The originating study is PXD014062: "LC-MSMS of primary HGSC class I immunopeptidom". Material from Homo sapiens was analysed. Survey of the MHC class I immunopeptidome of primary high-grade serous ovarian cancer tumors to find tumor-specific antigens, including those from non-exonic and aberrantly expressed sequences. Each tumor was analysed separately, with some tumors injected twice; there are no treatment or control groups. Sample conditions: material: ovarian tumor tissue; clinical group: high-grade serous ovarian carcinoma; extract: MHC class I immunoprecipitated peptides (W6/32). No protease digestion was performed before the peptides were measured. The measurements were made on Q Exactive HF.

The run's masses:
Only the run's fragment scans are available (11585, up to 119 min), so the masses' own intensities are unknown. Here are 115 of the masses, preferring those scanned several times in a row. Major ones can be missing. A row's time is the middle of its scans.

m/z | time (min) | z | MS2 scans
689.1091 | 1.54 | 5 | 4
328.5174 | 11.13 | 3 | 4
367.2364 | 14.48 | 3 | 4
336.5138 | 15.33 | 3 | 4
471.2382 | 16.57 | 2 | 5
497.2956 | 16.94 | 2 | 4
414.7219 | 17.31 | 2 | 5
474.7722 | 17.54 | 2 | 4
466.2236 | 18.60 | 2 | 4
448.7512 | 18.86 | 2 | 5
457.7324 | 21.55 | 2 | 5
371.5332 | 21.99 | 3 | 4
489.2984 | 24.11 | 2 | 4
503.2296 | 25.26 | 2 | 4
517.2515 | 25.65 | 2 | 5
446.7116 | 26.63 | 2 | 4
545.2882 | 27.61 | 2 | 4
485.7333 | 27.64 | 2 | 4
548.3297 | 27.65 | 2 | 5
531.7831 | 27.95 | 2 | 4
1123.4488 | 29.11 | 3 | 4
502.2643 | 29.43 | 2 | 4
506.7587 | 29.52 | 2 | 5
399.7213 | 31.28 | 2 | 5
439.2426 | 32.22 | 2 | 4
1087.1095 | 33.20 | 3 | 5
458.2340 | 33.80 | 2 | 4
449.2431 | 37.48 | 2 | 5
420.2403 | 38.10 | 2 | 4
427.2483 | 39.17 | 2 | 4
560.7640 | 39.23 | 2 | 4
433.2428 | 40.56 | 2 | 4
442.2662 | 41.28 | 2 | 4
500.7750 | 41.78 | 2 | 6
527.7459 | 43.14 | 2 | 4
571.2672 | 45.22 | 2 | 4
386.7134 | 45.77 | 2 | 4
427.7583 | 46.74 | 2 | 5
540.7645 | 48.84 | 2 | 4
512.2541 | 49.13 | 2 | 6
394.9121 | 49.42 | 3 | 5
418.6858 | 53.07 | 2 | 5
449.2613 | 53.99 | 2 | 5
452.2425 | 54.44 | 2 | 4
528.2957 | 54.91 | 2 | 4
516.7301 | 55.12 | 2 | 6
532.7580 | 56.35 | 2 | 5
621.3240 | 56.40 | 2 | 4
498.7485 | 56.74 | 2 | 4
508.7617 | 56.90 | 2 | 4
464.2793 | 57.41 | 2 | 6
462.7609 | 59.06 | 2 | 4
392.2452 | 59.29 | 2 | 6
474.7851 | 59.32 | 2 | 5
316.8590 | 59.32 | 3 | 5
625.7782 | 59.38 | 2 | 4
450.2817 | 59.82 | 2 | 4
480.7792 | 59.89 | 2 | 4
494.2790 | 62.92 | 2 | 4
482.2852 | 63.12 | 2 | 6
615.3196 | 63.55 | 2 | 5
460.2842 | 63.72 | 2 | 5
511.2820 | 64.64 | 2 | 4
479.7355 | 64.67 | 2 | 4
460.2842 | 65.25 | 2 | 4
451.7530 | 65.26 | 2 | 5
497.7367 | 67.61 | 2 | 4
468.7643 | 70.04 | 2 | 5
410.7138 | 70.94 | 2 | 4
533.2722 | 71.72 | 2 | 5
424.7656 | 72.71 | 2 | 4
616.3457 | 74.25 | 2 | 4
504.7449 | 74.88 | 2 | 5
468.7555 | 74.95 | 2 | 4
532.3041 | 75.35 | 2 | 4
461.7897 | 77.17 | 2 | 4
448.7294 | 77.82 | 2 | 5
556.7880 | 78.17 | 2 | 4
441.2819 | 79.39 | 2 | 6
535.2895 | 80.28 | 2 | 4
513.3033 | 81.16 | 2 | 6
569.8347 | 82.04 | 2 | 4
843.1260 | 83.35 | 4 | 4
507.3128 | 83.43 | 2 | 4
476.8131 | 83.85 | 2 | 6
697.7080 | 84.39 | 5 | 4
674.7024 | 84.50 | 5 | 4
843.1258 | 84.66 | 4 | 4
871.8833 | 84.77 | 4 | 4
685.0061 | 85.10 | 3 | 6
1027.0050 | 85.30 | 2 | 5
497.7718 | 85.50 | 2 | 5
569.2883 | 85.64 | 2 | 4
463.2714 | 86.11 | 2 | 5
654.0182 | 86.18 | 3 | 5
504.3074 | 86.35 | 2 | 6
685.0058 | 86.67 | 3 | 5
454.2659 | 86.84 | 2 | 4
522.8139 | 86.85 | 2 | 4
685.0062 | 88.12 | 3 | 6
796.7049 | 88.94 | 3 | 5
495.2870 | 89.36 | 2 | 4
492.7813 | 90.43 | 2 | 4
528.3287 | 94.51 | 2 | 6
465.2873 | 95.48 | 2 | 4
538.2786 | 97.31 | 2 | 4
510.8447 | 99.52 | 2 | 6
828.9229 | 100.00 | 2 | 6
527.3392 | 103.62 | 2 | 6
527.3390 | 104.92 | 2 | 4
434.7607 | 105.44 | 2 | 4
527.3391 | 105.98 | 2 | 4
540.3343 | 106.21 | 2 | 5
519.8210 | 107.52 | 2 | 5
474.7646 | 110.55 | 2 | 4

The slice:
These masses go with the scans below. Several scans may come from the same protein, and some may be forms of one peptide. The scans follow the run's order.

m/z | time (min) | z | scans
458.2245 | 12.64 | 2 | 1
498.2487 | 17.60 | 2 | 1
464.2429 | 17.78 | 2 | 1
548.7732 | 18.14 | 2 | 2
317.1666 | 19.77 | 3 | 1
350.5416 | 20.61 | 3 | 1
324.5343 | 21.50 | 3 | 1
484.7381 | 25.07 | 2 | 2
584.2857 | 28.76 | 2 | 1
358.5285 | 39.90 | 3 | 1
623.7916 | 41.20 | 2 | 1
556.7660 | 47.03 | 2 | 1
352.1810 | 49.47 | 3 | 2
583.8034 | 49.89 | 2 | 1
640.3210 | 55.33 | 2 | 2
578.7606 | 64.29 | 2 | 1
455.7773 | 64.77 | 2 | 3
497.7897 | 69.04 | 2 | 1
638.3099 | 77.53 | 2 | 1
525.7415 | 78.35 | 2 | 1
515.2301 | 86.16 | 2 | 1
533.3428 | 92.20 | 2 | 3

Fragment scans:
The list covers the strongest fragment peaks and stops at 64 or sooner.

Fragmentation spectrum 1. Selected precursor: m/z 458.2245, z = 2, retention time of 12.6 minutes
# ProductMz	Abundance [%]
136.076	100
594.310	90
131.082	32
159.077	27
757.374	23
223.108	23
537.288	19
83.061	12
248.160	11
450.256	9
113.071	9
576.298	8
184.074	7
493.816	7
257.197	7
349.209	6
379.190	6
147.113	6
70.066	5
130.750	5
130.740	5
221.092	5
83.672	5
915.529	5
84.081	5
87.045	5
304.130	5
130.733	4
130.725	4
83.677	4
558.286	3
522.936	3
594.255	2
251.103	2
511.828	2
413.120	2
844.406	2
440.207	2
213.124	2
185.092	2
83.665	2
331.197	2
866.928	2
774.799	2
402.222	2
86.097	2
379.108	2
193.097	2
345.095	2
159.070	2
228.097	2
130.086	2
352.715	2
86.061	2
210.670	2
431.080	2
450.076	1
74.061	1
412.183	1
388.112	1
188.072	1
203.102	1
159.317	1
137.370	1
Sequence: ASYGSTTTK
Estimated confidence: very high
From: Sec1 family domain-containing protein 1 (SCFD1, Q8WVM8)
Fragment assignments:
147.11,y1 +K
248.16,y2 +T
349.21,y3 +T
450.26,y4 +T
537.29,y5 +S
594.31,y6 +G
757.37,y7 +Y
379.19,y7++
844.41,y8 +S
159.08,b2 +AS
130.09,y1-NH3
331.20,y3-H2O
576.30,y6-H2O
304.13,b3-H2O
131.08,a2
185.09,internal TT-H2O
193.10,internal YG-CO
203.10,internal TT
221.09,internal YG
223.11,internal SY-CO
251.10,internal SY
74.06,immonium T
84.08,immonium K-NH3
136.08,immonium Y

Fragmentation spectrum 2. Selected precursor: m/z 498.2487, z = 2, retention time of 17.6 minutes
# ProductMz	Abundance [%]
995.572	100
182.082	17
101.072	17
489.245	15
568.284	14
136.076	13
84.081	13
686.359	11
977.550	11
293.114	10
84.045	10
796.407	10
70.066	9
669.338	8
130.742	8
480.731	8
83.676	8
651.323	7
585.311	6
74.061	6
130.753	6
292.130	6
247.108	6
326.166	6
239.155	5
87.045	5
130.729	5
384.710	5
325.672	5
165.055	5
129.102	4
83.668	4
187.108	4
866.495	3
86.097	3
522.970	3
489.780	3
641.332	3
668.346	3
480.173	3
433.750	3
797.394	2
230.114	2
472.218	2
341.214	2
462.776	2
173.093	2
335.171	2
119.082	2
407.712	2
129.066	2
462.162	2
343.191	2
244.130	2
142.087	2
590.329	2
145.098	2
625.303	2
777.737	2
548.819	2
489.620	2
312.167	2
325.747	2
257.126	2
Sequence: QQRTATQY
Estimated confidence: moderate
From: Copine-2 (CPNE2, Q96FN4), if the peptide is right
Fragment assignments:
182.08,y1 +Y
257.13,b2 +QQ
585.31,b5 +RTA
686.36,b6 +T
407.71,b7++ +Q
292.13,y2-H2O
293.11,y2-NH3
568.28,b5-NH3
668.35,b6-H2O
669.34,b6-NH3
335.17,b6-NH3++
796.41,b7-H2O
797.39,b7-NH3
101.07,a1
489.25,parent-H2O++
74.06,immonium T
84.05,immonium Q-NH3
136.08,immonium Y

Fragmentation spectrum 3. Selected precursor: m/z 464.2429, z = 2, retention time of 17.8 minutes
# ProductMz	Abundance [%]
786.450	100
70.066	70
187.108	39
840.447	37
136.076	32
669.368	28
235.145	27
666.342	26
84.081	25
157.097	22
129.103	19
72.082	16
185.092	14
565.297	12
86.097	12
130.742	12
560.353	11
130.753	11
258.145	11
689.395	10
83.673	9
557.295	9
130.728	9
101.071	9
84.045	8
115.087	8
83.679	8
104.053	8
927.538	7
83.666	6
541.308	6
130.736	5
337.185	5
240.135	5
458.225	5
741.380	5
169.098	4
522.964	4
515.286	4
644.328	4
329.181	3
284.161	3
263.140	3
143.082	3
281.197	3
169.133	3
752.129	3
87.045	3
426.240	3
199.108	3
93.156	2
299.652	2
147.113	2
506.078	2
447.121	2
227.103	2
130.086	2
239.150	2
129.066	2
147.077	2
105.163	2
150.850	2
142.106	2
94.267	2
Sequence: SPVEKEAPA
Estimated confidence: very high
From: Myristoylated alanine-rich C-kinase substrate (MARCKS, P29966)
Fragment assignments:
187.11,y2 +PA
258.15,y3 +A
515.29,y5 +KE
644.33,y6 +E
840.45,y8 +PV
185.09,b2 +SP
284.16,b3 +V
741.38,b7
169.10,y2-H2O
240.14,y3-H2O
157.10,a2
329.18,internal KEA
458.23,internal EKEA
70.07,immonium P
72.08,immonium V
84.05,immonium E-H2O
84.08,immonium K-NH3

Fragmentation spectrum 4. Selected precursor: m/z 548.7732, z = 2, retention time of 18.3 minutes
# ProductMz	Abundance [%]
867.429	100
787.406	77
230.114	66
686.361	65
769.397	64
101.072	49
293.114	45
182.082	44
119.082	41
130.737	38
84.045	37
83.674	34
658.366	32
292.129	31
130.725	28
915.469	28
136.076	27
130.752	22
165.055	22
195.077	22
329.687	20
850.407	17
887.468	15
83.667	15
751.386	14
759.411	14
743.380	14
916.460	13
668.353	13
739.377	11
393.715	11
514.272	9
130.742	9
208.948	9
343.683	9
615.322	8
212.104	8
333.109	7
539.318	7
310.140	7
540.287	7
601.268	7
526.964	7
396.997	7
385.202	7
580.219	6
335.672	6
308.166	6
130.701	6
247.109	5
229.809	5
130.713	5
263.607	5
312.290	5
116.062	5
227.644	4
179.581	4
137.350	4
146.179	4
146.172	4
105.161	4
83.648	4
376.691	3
Sequence: TQQRTATQY
Estimated confidence: very high
From: Copine-2 (CPNE2, Q96FN4)
Fragment assignments:
182.08,y1 +Y
310.14,y2 +Q
739.38,y6
867.43,y7 +Q
230.11,b2 +TQ
514.27,b4 +QR
615.32,b5 +T
308.17,b5++
686.36,b6 +A
343.68,b6++
787.41,b7 +T
915.47,b8 +Q
292.13,y2-H2O
293.11,y2-NH3
850.41,y7-NH3
212.10,b2-H2O
668.35,b6-H2O
769.40,b7-H2O
385.20,b7-H2O++
658.37,a6
759.41,a7
887.47,a8
84.05,immonium Q-NH3
101.07,immonium Q
136.08,immonium Y

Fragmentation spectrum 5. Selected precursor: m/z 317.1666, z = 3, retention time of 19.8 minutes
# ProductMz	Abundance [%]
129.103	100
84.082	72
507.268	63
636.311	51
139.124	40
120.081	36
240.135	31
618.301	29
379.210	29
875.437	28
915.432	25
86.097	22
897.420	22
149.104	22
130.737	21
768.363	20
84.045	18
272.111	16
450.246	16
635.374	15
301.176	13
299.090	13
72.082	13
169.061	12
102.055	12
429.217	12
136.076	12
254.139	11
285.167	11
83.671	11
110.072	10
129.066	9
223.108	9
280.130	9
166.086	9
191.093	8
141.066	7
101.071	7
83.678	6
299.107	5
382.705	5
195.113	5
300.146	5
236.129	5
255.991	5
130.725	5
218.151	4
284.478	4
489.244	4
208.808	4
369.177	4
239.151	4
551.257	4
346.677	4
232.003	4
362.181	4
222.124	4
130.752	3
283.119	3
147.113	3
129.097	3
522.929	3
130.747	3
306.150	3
Sequence: GQKEGARGF
Estimated confidence: very high
From: Insulin-degrading enzyme (IDE, P14735)
Fragment assignments:
166.09,y1 +F
223.11,y2 +G
379.21,y3 +R
450.25,y4 +A
507.27,y5 +G
254.14,y5++
636.31,y6 +E
382.71,y7++ +K
362.18,y3-NH3
618.30,y6-H2O
875.44,y8-NH3
169.06,b2-NH3
285.17,internal GAR
84.05,immonium E-H2O
84.08,immonium K-NH3
101.07,immonium Q
102.06,immonium E
120.08,immonium F

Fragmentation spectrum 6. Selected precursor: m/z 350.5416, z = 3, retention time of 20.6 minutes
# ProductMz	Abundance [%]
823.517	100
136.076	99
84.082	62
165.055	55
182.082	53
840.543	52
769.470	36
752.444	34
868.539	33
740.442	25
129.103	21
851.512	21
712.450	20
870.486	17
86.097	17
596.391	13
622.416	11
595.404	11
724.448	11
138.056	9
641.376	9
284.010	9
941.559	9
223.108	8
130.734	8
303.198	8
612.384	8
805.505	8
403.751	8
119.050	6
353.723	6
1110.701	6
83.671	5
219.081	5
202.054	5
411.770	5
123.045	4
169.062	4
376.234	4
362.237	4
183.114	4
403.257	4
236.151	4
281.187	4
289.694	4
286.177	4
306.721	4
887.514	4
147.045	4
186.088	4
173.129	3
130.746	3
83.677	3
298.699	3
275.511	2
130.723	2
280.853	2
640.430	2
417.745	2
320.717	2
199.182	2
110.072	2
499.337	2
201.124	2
Sequence: KQRKVEVY
Estimated confidence: moderate
From: E3 ubiquitin-protein ligase BRE1B (RNF40, O75150), if the peptide is right
Fragment assignments:
182.08,y1 +Y
640.43,b5
320.72,b5++
769.47,b6 +E
868.54,b7 +V
622.42,b5-H2O
752.44,b6-NH3
376.23,b6-H2O++
851.51,b7-NH3
840.54,a7
84.08,immonium K-NH3
136.08,immonium Y

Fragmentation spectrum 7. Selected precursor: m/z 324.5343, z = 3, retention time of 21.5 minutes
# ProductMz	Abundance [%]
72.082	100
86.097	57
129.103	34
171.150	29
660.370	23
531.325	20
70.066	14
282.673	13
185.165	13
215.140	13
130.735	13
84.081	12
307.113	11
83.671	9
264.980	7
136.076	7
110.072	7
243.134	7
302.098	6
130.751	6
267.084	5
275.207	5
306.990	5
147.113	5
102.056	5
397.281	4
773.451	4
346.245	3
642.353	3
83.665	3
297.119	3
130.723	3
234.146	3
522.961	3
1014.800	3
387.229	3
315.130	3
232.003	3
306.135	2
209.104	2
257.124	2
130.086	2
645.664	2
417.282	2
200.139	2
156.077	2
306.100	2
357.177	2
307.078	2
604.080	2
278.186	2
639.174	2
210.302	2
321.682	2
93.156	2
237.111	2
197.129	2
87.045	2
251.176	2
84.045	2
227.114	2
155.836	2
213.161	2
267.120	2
Sequence: VVLENAAKK
Estimated confidence: very high
From: Exosome complex component 10 (EXOSC10, Q01780)
Fragment assignments:
147.11,y1 +K
275.21,y2 +K
346.25,y3 +A
417.28,y4 +A
531.33,y5 +N
660.37,y6 +E
773.45,y7 +L
387.23,y7++
129.10,y1-H2O
130.09,y1-NH3
642.35,y6-H2O
321.68,y6-H2O++
171.15,a2
185.17,internal VL-CO
200.14,internal AK
213.16,internal VL
215.14,internal LE-CO
243.13,internal LE
257.12,internal NAA
297.12,internal ENA-H2O
315.13,internal ENA
357.18,internal LEN
72.08,immonium V
84.05,immonium E-H2O
84.08,immonium K-NH3
86.10,immonium L/I
102.06,immonium E

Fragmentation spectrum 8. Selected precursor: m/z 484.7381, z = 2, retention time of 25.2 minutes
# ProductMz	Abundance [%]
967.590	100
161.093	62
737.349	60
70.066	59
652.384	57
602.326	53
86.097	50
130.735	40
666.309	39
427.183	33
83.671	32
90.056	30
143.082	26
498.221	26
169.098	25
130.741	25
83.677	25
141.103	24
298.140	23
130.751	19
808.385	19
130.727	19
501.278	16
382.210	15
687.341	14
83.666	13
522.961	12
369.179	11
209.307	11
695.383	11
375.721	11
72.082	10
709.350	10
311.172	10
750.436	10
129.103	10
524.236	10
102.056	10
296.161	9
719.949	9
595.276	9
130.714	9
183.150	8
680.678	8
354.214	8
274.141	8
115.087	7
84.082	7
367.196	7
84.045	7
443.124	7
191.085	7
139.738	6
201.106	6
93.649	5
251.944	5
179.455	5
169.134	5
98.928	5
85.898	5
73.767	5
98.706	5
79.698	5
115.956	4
Sequence: APAEEPAAAAA
Estimated confidence: very high
From: Myristoylated alanine-rich C-kinase substrate (MARCKS, P29966)
Fragment assignments:
90.06,y1 +A
161.09,y2 +A
169.10,b2 +AP
369.18,b4 +AE
498.22,b5 +E
595.28,b6 +P
666.31,b7 +A
737.35,b8 +A
808.39,b9 +A
143.08,y2-H2O
141.10,a2
709.35,a8
298.14,internal PAE
311.17,internal PAAA
382.21,internal PAAAA
427.18,internal PAEE
524.24,internal PAEEP
70.07,immonium P
84.05,immonium E-H2O
102.06,immonium E

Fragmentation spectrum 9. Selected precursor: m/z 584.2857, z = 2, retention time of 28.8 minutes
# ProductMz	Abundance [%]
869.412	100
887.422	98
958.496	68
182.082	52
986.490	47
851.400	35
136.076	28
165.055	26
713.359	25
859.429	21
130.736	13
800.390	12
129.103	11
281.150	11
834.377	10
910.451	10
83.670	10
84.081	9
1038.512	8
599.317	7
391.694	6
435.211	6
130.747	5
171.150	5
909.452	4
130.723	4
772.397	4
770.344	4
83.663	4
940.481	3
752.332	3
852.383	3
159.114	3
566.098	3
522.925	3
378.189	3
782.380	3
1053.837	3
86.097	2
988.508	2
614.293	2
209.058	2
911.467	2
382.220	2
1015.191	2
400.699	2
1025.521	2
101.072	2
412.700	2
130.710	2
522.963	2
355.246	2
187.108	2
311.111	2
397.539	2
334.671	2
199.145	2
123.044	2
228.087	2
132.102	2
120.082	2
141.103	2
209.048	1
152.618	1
Sequence: VVRDENSSVY
Estimated confidence: very high
From: Tubulin--tyrosine ligase (TTL, Q8NG68)
Fragment assignments:
182.08,y1 +Y
281.15,y2 +V
199.15,b2 +VV
355.25,b3 +R
599.32,b5 +DE
713.36,b6 +N
800.39,b7 +S
400.70,b7++
887.42,b8 +S
986.49,b9 +V
782.38,b7-H2O
391.69,b7-H2O++
869.41,b8-H2O
435.21,b8-H2O++
171.15,a2
772.40,a7
859.43,a8
958.50,a9
159.11,internal SV-CO
187.11,internal SV
136.08,immonium Y

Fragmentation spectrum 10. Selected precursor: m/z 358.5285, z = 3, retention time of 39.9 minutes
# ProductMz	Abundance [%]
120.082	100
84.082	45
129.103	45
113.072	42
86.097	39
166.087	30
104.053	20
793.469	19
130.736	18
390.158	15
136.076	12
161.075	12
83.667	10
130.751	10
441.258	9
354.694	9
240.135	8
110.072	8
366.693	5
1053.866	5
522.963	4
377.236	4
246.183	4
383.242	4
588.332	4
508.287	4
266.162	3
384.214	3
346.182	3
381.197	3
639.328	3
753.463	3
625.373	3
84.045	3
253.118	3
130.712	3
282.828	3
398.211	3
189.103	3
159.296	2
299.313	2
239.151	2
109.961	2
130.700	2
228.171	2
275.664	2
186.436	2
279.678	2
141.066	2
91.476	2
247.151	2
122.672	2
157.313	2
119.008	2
Sequence: unassigned

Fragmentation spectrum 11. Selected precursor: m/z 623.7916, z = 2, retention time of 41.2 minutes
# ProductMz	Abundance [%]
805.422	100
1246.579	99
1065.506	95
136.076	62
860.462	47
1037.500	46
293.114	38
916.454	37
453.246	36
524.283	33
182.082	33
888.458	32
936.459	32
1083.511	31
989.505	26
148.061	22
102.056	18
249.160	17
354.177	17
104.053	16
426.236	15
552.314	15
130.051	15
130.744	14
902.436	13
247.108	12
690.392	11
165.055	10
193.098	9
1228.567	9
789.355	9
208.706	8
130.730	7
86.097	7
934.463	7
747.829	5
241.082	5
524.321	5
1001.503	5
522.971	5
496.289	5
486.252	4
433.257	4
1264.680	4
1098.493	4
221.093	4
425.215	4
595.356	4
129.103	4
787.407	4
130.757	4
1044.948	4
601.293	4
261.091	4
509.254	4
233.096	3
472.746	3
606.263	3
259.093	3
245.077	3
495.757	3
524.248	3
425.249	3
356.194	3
Sequence: YLRKEDMEY
Estimated confidence: high
From: Serine/arginine-rich splicing factor 9 (SRSF9, Q13242)
Fragment assignments:
182.08,y1 +Y
1083.51,y8
433.26,b3 +YLR
690.39,b5 +KE
805.42,b6 +D
936.46,b7 +M
1065.51,b8 +E
293.11,y2-H2O
787.41,b6-H2O
524.25,b8-H2O++
249.16,a2
1246.58,parent
233.10,internal ME-CO
245.08,internal ED
261.09,internal ME
86.10,immonium L/I
102.06,immonium E
104.05,immonium M
136.08,immonium Y

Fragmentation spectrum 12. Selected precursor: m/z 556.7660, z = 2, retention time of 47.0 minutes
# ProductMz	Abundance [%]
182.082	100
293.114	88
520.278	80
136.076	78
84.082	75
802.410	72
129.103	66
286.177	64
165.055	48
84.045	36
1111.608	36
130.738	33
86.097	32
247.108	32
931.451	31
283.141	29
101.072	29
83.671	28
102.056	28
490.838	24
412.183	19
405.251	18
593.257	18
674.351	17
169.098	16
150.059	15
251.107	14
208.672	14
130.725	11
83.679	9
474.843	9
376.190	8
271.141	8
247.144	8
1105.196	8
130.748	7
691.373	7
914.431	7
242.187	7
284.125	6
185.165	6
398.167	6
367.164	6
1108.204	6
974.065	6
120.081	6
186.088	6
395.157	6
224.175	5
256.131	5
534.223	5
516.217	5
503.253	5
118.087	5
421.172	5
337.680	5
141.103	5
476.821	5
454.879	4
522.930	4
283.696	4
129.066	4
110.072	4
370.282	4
Sequence: KLYDPGQEY
Estimated confidence: very high
From: Rho GTPase-activating protein 29 (ARHGAP29, Q52LW3)
Fragment assignments:
182.08,y1 +Y
593.26,y5
242.19,b2 +KL
405.25,b3 +Y
520.28,b4 +D
674.35,b6 +PG
337.68,b6++
802.41,b7 +Q
931.45,b8 +E
293.11,y2-H2O
421.17,y3-H2O
224.18,b2-H2O
503.25,b4-NH3
914.43,b8-NH3
186.09,internal GQ
283.14,internal PGQ
398.17,internal DPGQ
412.18,internal PGQE
84.05,immonium E-H2O
84.08,immonium K-NH3
86.10,immonium L/I
101.07,immonium Q
102.06,immonium E
136.08,immonium Y

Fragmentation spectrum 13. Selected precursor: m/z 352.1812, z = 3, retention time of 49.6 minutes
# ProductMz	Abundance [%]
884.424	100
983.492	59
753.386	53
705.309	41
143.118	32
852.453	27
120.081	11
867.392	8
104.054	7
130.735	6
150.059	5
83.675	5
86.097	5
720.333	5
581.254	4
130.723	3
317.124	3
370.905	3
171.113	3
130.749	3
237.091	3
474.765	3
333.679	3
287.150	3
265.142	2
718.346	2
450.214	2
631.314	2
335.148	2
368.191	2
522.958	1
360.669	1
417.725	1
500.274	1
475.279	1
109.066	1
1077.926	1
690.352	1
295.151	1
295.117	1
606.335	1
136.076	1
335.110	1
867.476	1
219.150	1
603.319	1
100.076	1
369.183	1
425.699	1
Sequence: AVFRGRMSM
Estimated confidence: very high
From: Tubulin beta-4B chain (TUBB4B, P68371) (or a close relative)
Fragment assignments:
150.06,y1 +M
237.09,y2 +S
581.25,y5 +GRM
369.18,y6++ +R
884.42,y7 +F
983.49,y8 +V
171.11,b2 +AV
720.33,y6-NH3
360.67,y6-NH3++
867.39,y7-NH3
143.12,a2
104.05,immonium M
120.08,immonium F

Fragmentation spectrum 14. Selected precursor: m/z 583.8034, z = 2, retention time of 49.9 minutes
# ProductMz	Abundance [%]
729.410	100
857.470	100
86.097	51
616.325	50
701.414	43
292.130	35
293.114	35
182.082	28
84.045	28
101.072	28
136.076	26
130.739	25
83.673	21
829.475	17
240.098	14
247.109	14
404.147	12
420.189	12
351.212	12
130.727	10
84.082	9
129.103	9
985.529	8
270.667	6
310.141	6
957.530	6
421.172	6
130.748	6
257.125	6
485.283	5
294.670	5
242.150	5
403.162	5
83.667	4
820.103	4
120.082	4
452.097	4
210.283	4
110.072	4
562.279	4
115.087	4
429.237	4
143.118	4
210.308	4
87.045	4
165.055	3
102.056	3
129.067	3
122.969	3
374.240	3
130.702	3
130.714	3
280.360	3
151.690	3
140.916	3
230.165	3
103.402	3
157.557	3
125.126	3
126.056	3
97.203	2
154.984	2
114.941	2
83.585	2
Sequence: ISRQMIQQY
Estimated confidence: very high
From: Chromodomain-helicase-DNA-binding protein 6 (CHD6, Q8TD26) (or a close relative)
Fragment assignments:
182.08,y1 +Y
310.14,y2 +Q
485.28,b4
616.33,b5 +M
729.41,b6 +I
857.47,b7 +Q
429.24,b7++
985.53,b8 +Q
292.13,y2-H2O
293.11,y2-NH3
420.19,y3-H2O
421.17,y3-NH3
701.41,a6
829.48,a7
957.53,a8
242.15,internal IQ
257.13,internal QQ
84.05,immonium Q-NH3
86.10,immonium L/I
101.07,immonium Q
136.08,immonium Y

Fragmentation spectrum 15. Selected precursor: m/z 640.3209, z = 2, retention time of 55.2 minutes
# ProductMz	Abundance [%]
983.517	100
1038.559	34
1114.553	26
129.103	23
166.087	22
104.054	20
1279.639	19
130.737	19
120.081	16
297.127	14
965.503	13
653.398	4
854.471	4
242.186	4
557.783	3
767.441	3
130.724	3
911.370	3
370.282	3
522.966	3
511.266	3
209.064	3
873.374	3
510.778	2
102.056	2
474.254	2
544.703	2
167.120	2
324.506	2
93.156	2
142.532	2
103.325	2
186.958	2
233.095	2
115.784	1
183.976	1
Sequence: KLKGPEGGSEMF
Estimated confidence: very high
From: Rho guanine nucleotide exchange factor 40 (ARHGEF40, Q8TER5)
Fragment assignments:
166.09,y1 +F
297.13,y2 +M
242.19,b2 +KL
370.28,b3 +K
653.40,b6 +GPE
767.44,b8 +GG
854.47,b9 +S
983.52,b10 +E
1114.55,b11 +M
557.78,b11++
965.50,b10-H2O
1279.64,parent
102.06,immonium E
104.05,immonium M
120.08,immonium F

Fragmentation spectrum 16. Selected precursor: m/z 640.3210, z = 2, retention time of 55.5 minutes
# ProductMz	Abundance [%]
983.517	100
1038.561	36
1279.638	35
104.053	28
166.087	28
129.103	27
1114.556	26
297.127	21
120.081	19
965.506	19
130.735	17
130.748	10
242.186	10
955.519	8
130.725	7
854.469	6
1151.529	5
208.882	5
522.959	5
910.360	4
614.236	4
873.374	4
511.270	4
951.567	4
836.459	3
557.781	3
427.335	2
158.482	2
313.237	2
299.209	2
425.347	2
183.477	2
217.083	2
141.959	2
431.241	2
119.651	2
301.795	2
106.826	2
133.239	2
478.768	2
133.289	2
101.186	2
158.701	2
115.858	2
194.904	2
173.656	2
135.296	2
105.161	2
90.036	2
The same precursor as scan 15 and at about the same time. The peaks in common include that scan's b2, b9, b10, b11, b11++, y1 and y2.
Sequence: KLKGPEGGSEMF
Estimated confidence: very high
From: Rho guanine nucleotide exchange factor 40 (ARHGEF40, Q8TER5)
Fragment assignments:
166.09,y1 +F
297.13,y2 +M
910.36,y9
1151.53,y11 +LK
242.19,b2 +KL
854.47,b9
983.52,b10 +E
1114.56,b11 +M
557.78,b11++
836.46,b9-H2O
965.51,b10-H2O
955.52,a10
1279.64,parent
217.08,internal SE
299.21,internal LKG
104.05,immonium M
120.08,immonium F

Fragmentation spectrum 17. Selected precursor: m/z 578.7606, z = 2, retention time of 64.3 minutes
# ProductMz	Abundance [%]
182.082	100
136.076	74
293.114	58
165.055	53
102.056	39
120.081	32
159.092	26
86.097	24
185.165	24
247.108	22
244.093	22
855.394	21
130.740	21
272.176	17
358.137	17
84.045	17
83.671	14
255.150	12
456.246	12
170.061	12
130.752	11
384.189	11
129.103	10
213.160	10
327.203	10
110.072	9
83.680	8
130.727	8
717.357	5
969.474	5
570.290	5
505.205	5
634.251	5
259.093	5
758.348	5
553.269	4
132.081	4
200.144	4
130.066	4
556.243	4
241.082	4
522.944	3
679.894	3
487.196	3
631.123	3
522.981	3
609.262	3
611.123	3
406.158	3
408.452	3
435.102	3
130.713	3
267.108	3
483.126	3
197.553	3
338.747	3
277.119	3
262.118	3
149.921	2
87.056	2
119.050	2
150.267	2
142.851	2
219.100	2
Sequence: LVNENFEEY
Estimated confidence: very high
From: Retinol-binding protein 1 (RBP1, P09455)
Fragment assignments:
182.08,y1 +Y
213.16,b2 +LV
327.20,b3 +N
456.25,b4 +E
570.29,b5 +N
717.36,b6 +F
293.11,y2-H2O
185.17,a2
241.08,internal EE-H2O
244.09,internal NE
259.09,internal EE
262.12,internal NF
277.12,internal FE
358.14,internal NEN
406.16,internal FEE
505.21,internal NENF
84.05,immonium E-H2O
86.10,immonium L/I
87.06,immonium N
102.06,immonium E
120.08,immonium F
136.08,immonium Y

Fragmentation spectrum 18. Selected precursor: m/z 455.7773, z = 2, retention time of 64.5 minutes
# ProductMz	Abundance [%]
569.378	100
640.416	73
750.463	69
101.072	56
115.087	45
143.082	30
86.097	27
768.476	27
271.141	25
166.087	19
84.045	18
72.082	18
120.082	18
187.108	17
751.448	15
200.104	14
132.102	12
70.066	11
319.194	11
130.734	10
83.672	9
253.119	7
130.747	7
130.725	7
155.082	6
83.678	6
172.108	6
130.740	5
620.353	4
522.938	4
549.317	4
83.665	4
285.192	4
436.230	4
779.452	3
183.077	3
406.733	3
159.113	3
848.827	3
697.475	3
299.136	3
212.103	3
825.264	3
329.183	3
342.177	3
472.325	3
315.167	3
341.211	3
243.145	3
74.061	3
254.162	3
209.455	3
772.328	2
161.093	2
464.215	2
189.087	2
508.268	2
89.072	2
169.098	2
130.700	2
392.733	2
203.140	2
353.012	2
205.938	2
Sequence: AAQAPRLAL
Estimated confidence: very high
From: Rho guanine nucleotide exchange factor 40 (ARHGEF40, Q8TER5)
Fragment assignments:
132.10,y1 +L
203.14,y2 +A
472.33,y4 +RL
569.38,y5 +P
285.19,y5++
640.42,y6 +A
768.48,y7 +Q
143.08,b2 +AA
271.14,b3 +Q
342.18,b4 +A
779.45,b8
751.45,y7-NH3
115.09,a2
243.15,a3
169.10,internal AP
172.11,internal AQ-CO
200.10,internal AQ
254.16,internal PR
70.07,immonium P
84.05,immonium Q-NH3
86.10,immonium L/I
101.07,immonium Q

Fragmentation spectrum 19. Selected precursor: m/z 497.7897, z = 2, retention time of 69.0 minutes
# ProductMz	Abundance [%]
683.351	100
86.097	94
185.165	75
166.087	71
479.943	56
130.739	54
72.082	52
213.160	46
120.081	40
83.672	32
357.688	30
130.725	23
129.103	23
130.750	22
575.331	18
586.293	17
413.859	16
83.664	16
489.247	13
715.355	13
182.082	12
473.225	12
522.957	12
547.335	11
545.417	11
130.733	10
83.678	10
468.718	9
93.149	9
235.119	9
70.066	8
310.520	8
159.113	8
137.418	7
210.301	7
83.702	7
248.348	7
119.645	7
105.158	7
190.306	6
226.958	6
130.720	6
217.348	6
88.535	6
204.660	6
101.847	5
Sequence: IVVPPHLGY
Estimated confidence: very high
From: Peptidyl-prolyl cis-trans isomerase FKBP9 (FKBP9, O95302)
Fragment assignments:
182.08,y1 +Y
489.25,y4 +HLG
683.35,y6 +PP
213.16,b2 +IV
185.17,a2
235.12,internal PH
70.07,immonium P
72.08,immonium V
86.10,immonium L/I

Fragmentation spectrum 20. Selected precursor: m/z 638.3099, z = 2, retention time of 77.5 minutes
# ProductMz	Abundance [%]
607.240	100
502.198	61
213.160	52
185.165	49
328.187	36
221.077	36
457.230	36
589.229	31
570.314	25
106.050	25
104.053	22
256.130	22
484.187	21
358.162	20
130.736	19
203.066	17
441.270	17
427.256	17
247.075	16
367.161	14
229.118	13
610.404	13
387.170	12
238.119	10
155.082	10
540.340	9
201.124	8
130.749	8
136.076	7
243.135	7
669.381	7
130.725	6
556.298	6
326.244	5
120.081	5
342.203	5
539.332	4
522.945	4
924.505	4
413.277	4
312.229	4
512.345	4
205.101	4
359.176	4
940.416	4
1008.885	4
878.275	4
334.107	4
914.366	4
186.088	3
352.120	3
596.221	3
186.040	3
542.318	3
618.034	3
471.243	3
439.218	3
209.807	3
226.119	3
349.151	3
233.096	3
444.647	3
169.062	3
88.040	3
Sequence: VLVDLEPGTMDS
Estimated confidence: very high
From: Tubulin beta-4B chain (TUBB4B, P68371) (or a close relative)
Fragment assignments:
106.05,y1 +S
221.08,y2 +D
352.12,y3 +M
607.24,y6 +PGT
213.16,b2 +VL
312.23,b3 +V
427.26,b4 +D
540.34,b5 +L
669.38,b6 +E
924.51,b9 +PGT
88.04,y1-H2O
203.07,y2-H2O
334.11,y3-H2O
589.23,y6-H2O
185.17,a2
512.35,a5
155.08,internal PG
201.12,internal DL-CO
205.10,internal TM-CO
229.12,internal DL
233.10,internal TM
238.12,internal PGT-H2O
243.14,internal LE
247.08,internal MD
256.13,internal PGT
328.19,internal LVD
358.16,internal DLE
387.17,internal PGTM
441.27,internal LVDL
457.23,internal VDLE
502.20,internal PGTMD
104.05,immonium M

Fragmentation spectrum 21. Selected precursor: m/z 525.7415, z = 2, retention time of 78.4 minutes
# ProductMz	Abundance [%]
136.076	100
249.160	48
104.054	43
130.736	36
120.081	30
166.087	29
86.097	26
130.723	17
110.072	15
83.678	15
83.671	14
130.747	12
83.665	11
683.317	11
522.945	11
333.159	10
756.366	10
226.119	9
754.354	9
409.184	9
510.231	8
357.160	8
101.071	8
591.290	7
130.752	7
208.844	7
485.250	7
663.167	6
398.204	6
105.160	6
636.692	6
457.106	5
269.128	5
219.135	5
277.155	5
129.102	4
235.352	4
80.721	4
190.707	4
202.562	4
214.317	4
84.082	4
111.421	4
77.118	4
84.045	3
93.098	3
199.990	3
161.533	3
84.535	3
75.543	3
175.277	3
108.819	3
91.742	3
Sequence: PQMPTQAMF
Estimated confidence: very high
From: Stromal membrane-associated protein 2 (SMAP2, Q8WU79)
Fragment assignments:
166.09,y1 +F
226.12,b2 +PQ
357.16,b3 +M
683.32,b6 +PTQ
754.35,b7 +A
398.20,internal PTQA
84.05,immonium Q-NH3
101.07,immonium Q
104.05,immonium M
120.08,immonium F

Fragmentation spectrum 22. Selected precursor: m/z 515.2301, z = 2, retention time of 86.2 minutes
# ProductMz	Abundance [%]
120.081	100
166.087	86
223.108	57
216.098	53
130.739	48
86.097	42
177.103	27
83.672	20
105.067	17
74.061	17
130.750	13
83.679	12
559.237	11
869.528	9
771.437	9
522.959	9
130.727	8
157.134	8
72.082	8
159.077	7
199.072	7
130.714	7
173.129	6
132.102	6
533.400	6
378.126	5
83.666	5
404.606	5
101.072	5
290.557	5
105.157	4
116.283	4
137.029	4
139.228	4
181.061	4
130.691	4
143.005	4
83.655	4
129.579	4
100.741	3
Sequence: SQIDDFTGF
Estimated confidence: very high
From: Cancer/testis antigen family 45 member A1 (CT45A1, Q5HYN5) (or a close relative)
Fragment assignments:
166.09,y1 +F
223.11,y2 +G
216.10,b2 +SQ
559.24,b5 +IDD
199.07,b2-NH3
159.08,internal TG
74.06,immonium T
86.10,immonium L/I
101.07,immonium Q
120.08,immonium F

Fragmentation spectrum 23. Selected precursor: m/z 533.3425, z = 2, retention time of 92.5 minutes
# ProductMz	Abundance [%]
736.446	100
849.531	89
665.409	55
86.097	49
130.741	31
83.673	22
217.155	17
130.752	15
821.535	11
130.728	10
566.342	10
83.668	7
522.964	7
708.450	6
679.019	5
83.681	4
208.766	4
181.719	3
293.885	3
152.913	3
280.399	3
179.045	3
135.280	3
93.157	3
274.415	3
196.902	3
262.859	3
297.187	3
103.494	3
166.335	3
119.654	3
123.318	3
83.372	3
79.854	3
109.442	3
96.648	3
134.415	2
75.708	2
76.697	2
Sequence: RPAGALVALVV
Estimated confidence: high
From: Peroxisomal leader peptide-processing protease (TYSND1, Q2T9J0)
Fragment assignments:
217.16,y2 +VV
566.34,b6
665.41,b7 +V
736.45,b8 +A
849.53,b9 +L
708.45,a8
821.54,a9
86.10,immonium L/I

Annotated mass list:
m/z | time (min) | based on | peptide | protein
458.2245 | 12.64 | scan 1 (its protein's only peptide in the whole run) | ASYGSTTTK | SCFD1 (rests on one peptide)
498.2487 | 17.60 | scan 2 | QQRTATQY (uncertain) | CPNE2, if the peptide is right
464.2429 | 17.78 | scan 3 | SPVEKEAPA | MARCKS
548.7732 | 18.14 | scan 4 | TQQRTATQY | CPNE2
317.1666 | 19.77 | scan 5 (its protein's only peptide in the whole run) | GQKEGARGF | IDE (rests on one peptide)
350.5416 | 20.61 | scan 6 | KQRKVEVY (uncertain) | RNF40, if the peptide is right
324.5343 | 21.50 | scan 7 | VVLENAAKK | EXOSC10
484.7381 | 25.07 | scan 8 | APAEEPAAAAA | MARCKS
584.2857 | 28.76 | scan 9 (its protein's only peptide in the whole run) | VVRDENSSVY | TTL (rests on one peptide)
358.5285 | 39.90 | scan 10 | unknown | -
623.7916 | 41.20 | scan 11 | YLRKEDMEY | SRSF9
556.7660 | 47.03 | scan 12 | KLYDPGQEY | ARHGAP29
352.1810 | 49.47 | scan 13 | AVFRGRMSM | TUBB4B (or a close relative)
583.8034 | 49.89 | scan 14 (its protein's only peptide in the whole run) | ISRQMIQQY | CHD6 (or a close relative) (rests on one peptide)
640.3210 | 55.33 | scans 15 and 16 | KLKGPEGGSEMF | ARHGEF40
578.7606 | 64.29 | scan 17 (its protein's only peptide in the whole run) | LVNENFEEY | RBP1 (rests on one peptide)
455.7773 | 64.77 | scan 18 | AAQAPRLAL | ARHGEF40
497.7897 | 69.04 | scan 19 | IVVPPHLGY | FKBP9
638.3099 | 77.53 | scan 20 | VLVDLEPGTMDS | TUBB4B (or a close relative)
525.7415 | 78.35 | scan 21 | PQMPTQAMF | SMAP2
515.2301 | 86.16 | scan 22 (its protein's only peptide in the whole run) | SQIDDFTGF | CT45A1 (or a close relative) (rests on one peptide)
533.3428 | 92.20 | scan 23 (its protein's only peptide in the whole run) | RPAGALVALVV | TYSND1 (rests on one peptide)

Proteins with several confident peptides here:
- Scans 3 and 8: 2 peptides of Myristoylated alanine-rich C-kinase substrate (MARCKS, P29966). These scans cover residues 101-109 and 296-306 of its 332 residues.
- Scans 13 and 20: 2 peptides of Tubulin beta-4B chain (TUBB4B, P68371). These scans cover residues 64-75 and 315-323 of its 445 residues. Each could also come from a close relative.
- Scans 15, 16 and 18: 2 peptides of Rho guanine nucleotide exchange factor 40 (ARHGEF40, Q8TER5). These scans cover residues 113-121 and 1302-1313 of its 1519 residues.